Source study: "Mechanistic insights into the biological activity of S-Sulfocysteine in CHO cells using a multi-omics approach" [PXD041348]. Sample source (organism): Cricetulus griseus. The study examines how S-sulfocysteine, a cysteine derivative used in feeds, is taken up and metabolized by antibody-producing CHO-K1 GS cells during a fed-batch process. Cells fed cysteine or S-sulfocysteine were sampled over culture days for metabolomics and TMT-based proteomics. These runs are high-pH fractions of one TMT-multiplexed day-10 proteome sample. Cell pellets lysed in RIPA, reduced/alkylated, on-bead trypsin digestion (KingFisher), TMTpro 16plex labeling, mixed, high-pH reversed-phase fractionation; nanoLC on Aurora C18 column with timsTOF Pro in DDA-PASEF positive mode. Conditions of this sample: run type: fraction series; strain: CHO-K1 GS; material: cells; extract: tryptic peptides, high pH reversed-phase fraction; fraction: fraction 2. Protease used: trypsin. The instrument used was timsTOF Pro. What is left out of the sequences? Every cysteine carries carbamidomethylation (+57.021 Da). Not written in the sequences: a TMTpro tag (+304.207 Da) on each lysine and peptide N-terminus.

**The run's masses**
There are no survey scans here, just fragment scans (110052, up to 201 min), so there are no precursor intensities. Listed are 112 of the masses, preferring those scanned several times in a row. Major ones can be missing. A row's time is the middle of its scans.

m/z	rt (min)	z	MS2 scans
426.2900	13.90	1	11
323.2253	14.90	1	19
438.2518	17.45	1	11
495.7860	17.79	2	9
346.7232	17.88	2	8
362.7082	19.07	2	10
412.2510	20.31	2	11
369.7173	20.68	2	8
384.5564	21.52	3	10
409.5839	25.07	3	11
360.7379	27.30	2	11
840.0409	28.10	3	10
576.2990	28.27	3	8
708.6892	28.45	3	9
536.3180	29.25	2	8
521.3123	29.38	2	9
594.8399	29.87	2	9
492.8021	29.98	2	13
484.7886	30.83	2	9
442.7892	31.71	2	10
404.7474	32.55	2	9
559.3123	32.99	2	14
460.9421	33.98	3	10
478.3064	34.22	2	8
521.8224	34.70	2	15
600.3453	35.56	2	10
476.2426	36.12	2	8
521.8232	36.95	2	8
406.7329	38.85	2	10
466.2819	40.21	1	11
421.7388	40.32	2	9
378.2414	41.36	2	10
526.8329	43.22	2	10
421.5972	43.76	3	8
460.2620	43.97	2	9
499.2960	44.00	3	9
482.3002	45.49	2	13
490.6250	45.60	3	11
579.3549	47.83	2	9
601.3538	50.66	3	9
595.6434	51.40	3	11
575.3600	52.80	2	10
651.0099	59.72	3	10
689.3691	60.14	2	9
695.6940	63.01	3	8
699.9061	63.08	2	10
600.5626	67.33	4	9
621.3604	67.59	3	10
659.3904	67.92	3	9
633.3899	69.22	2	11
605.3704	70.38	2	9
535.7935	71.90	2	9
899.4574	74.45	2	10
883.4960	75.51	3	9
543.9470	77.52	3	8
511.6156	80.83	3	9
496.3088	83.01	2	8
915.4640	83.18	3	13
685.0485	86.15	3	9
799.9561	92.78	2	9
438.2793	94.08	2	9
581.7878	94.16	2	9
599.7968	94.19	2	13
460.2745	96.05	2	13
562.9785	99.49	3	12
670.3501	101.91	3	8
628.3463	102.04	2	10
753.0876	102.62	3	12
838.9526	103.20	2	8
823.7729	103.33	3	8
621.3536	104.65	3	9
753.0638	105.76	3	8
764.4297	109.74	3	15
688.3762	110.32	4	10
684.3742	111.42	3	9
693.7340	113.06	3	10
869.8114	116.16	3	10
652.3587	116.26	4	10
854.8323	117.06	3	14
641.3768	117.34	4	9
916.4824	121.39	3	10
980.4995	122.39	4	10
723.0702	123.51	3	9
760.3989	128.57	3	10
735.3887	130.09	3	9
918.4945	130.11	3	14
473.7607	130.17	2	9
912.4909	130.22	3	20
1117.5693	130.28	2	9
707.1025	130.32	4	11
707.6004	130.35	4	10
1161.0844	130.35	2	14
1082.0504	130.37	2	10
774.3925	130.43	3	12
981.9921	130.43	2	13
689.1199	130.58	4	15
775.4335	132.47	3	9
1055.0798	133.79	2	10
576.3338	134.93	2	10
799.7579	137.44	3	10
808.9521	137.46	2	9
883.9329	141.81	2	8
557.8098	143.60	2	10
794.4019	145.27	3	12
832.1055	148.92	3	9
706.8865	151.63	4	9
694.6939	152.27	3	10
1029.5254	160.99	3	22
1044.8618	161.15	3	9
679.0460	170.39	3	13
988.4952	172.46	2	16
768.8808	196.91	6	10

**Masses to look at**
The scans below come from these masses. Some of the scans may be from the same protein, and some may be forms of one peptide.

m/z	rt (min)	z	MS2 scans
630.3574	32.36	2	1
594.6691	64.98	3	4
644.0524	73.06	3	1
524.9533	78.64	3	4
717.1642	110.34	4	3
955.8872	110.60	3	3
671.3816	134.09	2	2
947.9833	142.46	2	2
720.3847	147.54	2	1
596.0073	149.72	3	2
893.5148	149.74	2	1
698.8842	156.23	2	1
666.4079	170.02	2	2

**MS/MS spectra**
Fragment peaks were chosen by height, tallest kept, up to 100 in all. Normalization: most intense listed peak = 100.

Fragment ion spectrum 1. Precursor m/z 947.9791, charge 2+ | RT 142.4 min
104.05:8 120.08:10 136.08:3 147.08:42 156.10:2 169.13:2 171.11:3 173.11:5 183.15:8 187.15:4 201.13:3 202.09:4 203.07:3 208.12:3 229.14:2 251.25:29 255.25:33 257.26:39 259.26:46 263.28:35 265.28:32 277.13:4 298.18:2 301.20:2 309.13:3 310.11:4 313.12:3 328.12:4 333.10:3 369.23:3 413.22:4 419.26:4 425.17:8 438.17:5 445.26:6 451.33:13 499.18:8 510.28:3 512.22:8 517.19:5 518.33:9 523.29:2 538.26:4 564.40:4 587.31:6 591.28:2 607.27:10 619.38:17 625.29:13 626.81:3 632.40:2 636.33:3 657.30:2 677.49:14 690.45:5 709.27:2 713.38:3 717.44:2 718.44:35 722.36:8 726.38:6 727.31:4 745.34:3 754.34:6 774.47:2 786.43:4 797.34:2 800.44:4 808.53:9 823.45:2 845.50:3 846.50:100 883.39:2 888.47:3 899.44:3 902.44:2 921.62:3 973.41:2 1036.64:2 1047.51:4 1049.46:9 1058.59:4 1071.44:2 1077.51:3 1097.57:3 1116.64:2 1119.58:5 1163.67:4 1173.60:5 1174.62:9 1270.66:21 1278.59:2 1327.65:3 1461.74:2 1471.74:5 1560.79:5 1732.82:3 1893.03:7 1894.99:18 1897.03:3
Candidates:
- NVTVQPDDPISFMQ (firm, 99%)
Source protein: Coatomer subunit beta (Copb1, A0A8C2MCC1)
Fragment annotation: y1 at 147.08 | y4 at 512.22 | y6 at 722.36 | y9 at 1049.46 | b1 at 419.26 | b2 at 518.33 | b3 at 619.38 | b4 at 718.44 | b5 at 846.50 | b7 at 1058.59 | b8 at 1173.60 | b9 at 1270.66 | a4 at 690.45 | int PIS at 298.18 | int PDDPI at 538.26 | int PDDPIS at 625.29 | imm. M at 104.05 | imm. F at 120.08

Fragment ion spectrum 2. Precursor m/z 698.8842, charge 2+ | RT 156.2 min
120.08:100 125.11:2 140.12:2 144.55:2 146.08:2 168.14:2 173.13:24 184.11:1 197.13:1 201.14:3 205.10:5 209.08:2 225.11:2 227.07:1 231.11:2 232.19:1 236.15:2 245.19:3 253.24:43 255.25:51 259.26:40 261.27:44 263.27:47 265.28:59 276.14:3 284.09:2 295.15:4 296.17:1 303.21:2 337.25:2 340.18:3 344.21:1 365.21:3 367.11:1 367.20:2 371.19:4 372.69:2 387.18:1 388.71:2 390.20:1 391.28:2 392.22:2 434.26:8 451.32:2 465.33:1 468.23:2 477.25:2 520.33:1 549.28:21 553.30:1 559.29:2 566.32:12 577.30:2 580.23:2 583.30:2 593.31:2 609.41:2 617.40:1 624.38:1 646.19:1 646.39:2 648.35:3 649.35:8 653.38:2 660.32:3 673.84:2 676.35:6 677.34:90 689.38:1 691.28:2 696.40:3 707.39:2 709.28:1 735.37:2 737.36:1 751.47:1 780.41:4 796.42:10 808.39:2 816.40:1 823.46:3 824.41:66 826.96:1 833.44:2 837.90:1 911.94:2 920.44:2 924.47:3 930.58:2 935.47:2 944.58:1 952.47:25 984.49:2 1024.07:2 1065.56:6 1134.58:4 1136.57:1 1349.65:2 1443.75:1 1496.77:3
Candidates:
- EDQFQLSLL (firm, 98%)
Source protein: Coatomer subunit beta (Copb1, A0A8C2MCC1)
Fragment annotation: y2 at 245.19 | b1 at 434.26 | b2 at 549.28 | b3 at 677.34 | b4 at 824.41 | b5 at 952.47 | b6 at 1065.56 | b3-NH3 at 660.32 | b7-H2O at 1134.58 | a3 at 649.35 | a4 at 796.42 | int QF at 276.14 | imm. F at 120.08

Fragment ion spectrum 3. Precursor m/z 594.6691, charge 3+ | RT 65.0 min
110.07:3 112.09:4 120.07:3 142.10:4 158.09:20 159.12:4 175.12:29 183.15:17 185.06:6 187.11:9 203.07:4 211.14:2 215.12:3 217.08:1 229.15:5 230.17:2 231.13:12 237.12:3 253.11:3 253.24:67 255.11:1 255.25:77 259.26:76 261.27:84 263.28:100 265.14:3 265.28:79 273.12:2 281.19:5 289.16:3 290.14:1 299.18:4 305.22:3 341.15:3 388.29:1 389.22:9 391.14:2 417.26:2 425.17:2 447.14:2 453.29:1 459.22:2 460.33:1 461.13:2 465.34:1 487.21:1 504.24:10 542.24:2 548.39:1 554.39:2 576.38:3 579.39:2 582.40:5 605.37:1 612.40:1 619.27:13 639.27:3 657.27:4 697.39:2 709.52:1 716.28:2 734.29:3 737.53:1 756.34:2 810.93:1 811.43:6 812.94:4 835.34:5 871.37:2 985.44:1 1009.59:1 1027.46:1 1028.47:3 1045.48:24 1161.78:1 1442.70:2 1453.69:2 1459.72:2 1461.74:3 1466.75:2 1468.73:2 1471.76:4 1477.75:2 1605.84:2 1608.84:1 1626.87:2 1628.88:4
Candidates:
- KPITDDDVDR (good, 90%)
Source protein: Coatomer subunit beta (Copb1, A0A8C2MCC1)
Fragment annotation: y1 at 175.12 | y2 at 290.14 | y3 at 389.22 | y4 at 504.24 | y5 at 619.27 | y6 at 734.29 | y7 at 835.34 | y9 at 1045.48 | b1 at 737.53 | b7^2+ at 697.39 | y2-NH3 at 273.12 | y4-NH3 at 487.21 | y6-H2O at 716.28 | y9-H2O at 1027.46 | y9-NH3 at 1028.47 | a1 at 709.52 | imm. R-NH3 at 112.09 | intact tag at 305.22

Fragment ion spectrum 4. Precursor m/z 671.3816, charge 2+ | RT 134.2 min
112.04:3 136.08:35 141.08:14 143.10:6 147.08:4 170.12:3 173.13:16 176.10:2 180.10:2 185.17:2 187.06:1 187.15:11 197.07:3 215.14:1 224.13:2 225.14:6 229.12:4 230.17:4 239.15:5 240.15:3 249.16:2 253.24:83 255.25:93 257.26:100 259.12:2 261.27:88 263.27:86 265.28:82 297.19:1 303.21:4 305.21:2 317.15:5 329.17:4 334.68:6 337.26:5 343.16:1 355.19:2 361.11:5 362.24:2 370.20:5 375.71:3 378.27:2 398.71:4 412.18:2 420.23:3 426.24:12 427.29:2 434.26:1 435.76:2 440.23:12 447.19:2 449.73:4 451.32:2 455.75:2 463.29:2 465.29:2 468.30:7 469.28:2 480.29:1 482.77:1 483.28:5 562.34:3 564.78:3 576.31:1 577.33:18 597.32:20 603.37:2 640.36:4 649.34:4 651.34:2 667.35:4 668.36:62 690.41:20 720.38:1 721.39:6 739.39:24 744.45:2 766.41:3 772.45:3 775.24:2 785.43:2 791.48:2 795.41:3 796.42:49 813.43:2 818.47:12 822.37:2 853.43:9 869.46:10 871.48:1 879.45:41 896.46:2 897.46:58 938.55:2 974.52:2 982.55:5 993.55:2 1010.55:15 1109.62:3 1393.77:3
Candidates:
- YEAAGTLVTL (firm, 99%)
Source protein: Coatomer subunit beta (Copb1, A0A8C2MCC1)
Fragment annotation: y6 at 603.37 | b2 at 597.32 | b3 at 668.36 | b4 at 739.39 | b5 at 796.42 | b6 at 897.46 | b7 at 1010.55 | b8 at 1109.62 | y2-H2O at 215.14 | y4-H2O at 427.29 | b6-H2O at 879.45 | a3 at 640.36 | a6 at 869.46 | a7 at 982.55 | imm. Y at 136.08 | intact tag at 305.21

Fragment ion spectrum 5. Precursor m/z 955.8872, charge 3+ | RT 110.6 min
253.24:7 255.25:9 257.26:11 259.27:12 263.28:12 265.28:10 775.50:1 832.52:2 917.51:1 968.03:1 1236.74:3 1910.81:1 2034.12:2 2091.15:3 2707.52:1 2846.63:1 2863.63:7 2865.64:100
Candidates:
- EAGELKPEEEITVGPVQK (good, 90%)
Source protein: Coatomer subunit beta (Copb1, A0A8C2MCC1)
Fragment annotation: y4 at 775.50 | y5 at 832.52 | b6 at 1236.74 | b11^2+ at 917.51 | b12^2+ at 968.03 | b13 at 2034.12 | b14 at 2091.15 | p at 2865.64

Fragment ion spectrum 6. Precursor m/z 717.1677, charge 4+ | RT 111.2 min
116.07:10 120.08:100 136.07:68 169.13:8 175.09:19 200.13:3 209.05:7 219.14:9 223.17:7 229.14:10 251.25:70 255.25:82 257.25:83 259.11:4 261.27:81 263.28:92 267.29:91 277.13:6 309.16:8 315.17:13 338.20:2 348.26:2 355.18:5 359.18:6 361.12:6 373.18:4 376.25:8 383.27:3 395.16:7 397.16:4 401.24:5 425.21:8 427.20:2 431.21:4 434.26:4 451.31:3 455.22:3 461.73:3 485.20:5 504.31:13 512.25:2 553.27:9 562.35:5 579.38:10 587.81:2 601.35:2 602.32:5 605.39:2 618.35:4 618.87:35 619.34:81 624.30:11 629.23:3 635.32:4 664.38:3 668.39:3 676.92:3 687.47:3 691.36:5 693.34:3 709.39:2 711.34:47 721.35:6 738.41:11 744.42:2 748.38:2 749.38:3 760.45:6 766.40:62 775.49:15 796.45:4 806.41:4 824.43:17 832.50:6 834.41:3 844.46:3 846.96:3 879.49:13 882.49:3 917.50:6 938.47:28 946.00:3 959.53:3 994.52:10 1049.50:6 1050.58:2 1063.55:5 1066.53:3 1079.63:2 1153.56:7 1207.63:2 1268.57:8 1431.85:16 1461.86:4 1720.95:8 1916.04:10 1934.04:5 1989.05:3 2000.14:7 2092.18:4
Candidates:
- EAGELKPEEEITVGPVQK (good, 90%)
Source protein: Coatomer subunit beta (Copb1, A0A8C2MCC1)
Fragment annotation: y1 at 451.31 | y2 at 579.38 | y4 at 775.49 | b1 at 434.26 | b4 at 691.36 | b6^2+ at 618.87 | b9^2+ at 796.45 | b10 at 1720.95 | b11^2+ at 917.50 | y2-NH3 at 562.35 | y14-NH3^2+ at 1079.63 | b12-NH3^2+ at 959.53

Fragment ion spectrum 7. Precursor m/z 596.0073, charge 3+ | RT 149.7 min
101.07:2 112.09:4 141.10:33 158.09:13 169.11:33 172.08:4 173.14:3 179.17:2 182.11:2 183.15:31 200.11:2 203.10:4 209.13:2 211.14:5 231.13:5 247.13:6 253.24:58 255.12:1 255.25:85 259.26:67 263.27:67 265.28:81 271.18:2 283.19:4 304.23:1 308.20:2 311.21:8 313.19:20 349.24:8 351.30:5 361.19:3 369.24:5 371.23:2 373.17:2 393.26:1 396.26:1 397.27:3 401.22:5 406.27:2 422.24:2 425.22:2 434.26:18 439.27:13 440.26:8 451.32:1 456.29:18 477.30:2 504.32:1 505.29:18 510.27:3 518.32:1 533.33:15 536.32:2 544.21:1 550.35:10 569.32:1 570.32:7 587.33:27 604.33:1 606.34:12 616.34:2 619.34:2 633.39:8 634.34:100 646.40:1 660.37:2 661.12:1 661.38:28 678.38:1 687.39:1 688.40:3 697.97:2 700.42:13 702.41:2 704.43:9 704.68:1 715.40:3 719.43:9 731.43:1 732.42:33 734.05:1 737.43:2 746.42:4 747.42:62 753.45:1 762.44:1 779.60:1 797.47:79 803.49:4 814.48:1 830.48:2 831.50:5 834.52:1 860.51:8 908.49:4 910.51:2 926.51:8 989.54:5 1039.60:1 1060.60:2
Candidates:
- EAELLEPLMPAIR (firm, 99%)
Source protein: Coatomer subunit beta (Copb1, A0A8C2MCC1)
Fragment annotation: y4 at 456.29 | y5 at 587.33 | y6 at 700.42 | y7 at 797.47 | y8 at 926.51 | y9 at 1039.60 | b1 at 434.26 | b2 at 505.29 | b3 at 634.34 | b4 at 747.42 | b5 at 860.51 | b6 at 989.54 | y1-NH3 at 158.09 | y2-NH3 at 271.18 | y4-NH3 at 439.27 | a1 at 406.27 | a2 at 477.30 | a3 at 606.34 | a4 at 719.43 | int PLMPA at 510.27

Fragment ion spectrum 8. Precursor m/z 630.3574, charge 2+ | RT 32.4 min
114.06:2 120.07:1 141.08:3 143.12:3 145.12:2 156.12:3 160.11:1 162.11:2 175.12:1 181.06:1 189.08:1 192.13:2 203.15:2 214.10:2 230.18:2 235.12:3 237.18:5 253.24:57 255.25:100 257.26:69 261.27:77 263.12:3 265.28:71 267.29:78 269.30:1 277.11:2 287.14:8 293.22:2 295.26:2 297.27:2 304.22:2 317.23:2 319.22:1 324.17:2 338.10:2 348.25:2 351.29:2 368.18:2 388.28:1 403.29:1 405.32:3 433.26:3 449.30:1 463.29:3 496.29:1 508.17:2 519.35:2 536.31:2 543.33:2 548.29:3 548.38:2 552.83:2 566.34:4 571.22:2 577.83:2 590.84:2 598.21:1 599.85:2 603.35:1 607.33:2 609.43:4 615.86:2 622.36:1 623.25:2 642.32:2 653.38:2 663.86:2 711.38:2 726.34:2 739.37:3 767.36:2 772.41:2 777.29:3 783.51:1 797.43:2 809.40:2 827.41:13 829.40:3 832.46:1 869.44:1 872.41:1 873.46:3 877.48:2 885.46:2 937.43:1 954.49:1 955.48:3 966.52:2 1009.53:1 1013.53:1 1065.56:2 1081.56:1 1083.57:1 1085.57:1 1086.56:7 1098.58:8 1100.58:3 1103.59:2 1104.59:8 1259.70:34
Candidates:
- ASGSSDK (good, 90%)
Source protein: WD repeat-containing protein 7 (H671_2g6388, A0A061IJW1)
Fragment annotation: y2 at 566.34 | y3 at 653.38 | y5 at 797.43 | b2 at 463.29 | b4 at 607.33 | b6 at 809.40 | a1 at 348.25 | p at 1259.70

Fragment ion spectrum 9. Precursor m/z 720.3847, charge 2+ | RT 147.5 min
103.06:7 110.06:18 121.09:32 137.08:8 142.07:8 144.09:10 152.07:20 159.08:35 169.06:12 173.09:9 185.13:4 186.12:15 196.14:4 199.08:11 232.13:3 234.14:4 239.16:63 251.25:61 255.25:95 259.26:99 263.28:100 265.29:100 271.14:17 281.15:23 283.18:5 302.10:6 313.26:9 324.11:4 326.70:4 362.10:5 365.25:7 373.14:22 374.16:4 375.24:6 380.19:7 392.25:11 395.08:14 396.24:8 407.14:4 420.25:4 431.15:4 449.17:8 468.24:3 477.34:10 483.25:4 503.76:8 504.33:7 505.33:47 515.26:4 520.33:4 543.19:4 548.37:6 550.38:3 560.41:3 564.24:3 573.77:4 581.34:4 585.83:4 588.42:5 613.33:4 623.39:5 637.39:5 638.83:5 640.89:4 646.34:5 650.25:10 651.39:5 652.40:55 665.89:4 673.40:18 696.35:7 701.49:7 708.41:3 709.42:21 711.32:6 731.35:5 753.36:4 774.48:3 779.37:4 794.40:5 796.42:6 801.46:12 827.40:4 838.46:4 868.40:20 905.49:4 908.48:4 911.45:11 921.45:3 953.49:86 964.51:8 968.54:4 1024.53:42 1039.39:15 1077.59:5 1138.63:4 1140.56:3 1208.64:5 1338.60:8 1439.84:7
Candidates:
- SIFGEDALANV (firm, 99%)
Source protein: Coatomer subunit beta (Copb1, A0A8C2MCC1)
Fragment annotation: y2 at 232.13 | y7 at 731.35 | b1 at 392.25 | b2 at 505.33 | b3 at 652.40 | b4 at 709.42 | b5 at 838.46 | b6 at 953.49 | b7 at 1024.53 | b9 at 1208.64 | a2 at 477.34

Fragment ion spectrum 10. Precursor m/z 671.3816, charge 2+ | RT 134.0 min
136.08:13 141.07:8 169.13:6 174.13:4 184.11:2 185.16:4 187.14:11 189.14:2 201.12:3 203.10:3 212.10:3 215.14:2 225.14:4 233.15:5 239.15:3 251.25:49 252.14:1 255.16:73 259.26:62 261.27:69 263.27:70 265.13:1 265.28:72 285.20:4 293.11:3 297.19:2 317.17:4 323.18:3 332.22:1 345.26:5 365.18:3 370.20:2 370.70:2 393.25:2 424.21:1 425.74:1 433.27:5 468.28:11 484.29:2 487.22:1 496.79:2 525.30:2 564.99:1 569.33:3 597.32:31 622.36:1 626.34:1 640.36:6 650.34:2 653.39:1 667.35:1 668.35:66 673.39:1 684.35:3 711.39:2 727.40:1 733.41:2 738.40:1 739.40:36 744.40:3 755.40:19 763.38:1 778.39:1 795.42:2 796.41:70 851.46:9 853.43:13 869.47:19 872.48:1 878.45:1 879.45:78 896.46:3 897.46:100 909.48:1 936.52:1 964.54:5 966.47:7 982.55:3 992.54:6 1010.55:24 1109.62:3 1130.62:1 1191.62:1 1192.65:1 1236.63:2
The same precursor as scan 4 and at about the same time. Recurring here: scan 4's b2, b3, b4, b5, b6, b7 and b8.
Candidates:
- YEAAGTLVTL (firm, 99%)
Source protein: Coatomer subunit beta (Copb1, A0A8C2MCC1)
Fragment annotation: y2 at 233.15 | y3 at 332.22 | b1 at 468.28 | b2 at 597.32 | b3 at 668.35 | b4 at 739.40 | b5 at 796.41 | b6 at 897.46 | b7 at 1010.55 | b8 at 1109.62 | y2-H2O at 215.14 | b3-H2O at 650.34 | b6-H2O at 879.45 | b7-H2O at 992.54 | b9-H2O at 1192.65 | a2 at 569.33 | a3 at 640.36 | a6 at 869.47 | a7 at 982.55 | int VT at 201.12 | imm. Y at 136.08

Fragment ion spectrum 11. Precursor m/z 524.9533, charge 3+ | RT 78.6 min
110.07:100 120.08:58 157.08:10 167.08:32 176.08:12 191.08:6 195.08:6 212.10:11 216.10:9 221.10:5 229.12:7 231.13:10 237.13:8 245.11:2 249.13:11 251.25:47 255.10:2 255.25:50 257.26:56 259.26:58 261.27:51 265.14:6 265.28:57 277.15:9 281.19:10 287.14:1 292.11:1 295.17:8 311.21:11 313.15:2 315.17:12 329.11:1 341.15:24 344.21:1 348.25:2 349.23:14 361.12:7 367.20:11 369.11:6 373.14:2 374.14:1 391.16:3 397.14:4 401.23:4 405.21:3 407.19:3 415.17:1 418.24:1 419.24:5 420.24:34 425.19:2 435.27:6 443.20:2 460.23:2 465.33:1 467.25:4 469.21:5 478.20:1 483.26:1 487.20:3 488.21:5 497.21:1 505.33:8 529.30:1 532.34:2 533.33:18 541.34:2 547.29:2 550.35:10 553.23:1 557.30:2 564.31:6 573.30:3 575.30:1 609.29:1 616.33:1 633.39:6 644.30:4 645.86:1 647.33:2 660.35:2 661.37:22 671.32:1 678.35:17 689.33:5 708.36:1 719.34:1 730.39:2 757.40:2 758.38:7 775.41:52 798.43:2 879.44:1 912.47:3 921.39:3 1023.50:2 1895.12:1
Candidates:
- DLQHPNEFIR (firm, 99%)
Source protein: Coatomer subunit beta (Copb1, A0A8C2MCC1)
Fragment annotation: y3 at 435.27 | y4 at 564.31 | y5 at 678.35 | y6 at 775.41 | y7 at 912.47 | b1 at 420.24 | b2 at 533.33 | b3 at 661.37 | b4 at 798.43 | y3-NH3 at 418.24 | y4-NH3 at 547.29 | y5-H2O at 660.35 | y6-H2O at 757.40 | y6-NH3 at 758.38 | y8-NH3 at 1023.50 | a2 at 505.33 | a3 at 633.39 | int PNE at 341.15 | int NEF at 391.16 | int HPNE at 478.20 | int PNEF at 488.21 | imm. H at 110.07 | imm. F at 120.08

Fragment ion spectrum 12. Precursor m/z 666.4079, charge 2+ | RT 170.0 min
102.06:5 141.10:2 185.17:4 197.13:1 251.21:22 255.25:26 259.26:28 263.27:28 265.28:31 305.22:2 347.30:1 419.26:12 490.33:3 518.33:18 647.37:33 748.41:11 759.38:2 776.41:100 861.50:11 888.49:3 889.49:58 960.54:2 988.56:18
Candidates:
- NVEELVIVL (firm, 99%)
Source protein: Coatomer subunit beta (Copb1, A0A8C2MCC1)
Fragment annotation: b1 at 419.26 | b2 at 518.33 | b3 at 647.37 | b4 at 776.41 | b5 at 889.49 | b6 at 988.56 | b4-NH3 at 759.38 | a2 at 490.33 | a4 at 748.41 | a5 at 861.50 | imm. E at 102.06 | intact tag at 305.22

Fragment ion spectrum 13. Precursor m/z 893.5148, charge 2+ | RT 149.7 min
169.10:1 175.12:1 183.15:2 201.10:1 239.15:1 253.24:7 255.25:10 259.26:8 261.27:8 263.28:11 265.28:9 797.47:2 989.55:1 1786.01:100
Candidates:
- EAELLEPLMPAIR (tentative, 60%)
Source protein: Coatomer subunit beta (Copb1, A0A8C2MCC1), if the peptide is right
Fragment annotation: y1 at 175.12 | y7 at 797.47 | b6 at 989.55 | p at 1786.01

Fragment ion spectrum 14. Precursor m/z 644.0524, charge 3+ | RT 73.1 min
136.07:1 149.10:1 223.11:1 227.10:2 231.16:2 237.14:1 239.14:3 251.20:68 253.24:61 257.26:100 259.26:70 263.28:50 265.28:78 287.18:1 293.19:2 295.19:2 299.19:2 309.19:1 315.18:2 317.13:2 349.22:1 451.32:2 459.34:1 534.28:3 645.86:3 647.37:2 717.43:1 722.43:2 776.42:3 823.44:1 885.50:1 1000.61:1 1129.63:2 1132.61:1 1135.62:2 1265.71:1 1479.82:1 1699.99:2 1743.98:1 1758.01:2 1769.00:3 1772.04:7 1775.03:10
Candidates:
- NDLEKGDVK (good, 90%)
Source protein: Coatomer subunit beta (Copb1, A0A8C2MCC1)
Fragment annotation: y1 at 451.32 | y4 at 722.43 | b2 at 534.28 | b3 at 647.37 | b4 at 776.42 | b6 at 1265.71 | b8 at 1479.82

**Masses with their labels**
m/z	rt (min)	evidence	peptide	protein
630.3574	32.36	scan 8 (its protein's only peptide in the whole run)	ASGSSDK	WD repeat-containing protein 7 (A0A061IJW1) (rests on one peptide)
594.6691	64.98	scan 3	KPITDDDVDR	Copb1
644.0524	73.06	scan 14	NDLEKGDVK	Copb1
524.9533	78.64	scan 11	DLQHPNEFIR	Copb1
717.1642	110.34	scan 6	EAGELKPEEEITVGPVQK	Copb1
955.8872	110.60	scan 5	EAGELKPEEEITVGPVQK	Copb1
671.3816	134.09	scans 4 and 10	YEAAGTLVTL	Copb1
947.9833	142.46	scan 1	NVTVQPDDPISFMQ	Copb1
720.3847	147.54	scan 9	SIFGEDALANV	Copb1
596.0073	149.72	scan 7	EAELLEPLMPAIR	Copb1
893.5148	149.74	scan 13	EAELLEPLMPAIR (uncertain)	Copb1, if the peptide is right
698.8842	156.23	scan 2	EDQFQLSLL	Copb1
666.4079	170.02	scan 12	NVEELVIVL	Copb1

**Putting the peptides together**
- Scans 1, 2, 3, 4, 5, 6, 7, 9, 10, 11, 12 and 14: 10 peptides of Coatomer subunit beta (Copb1, A0A8C2MCC1). These scans cover residues 28-36, 108-117, 129-141, 262-271, 352-360, 496-513, 603-612, 662-675, 686-694 and 899-909 of its 953 residues. Scan 13 may belong here too.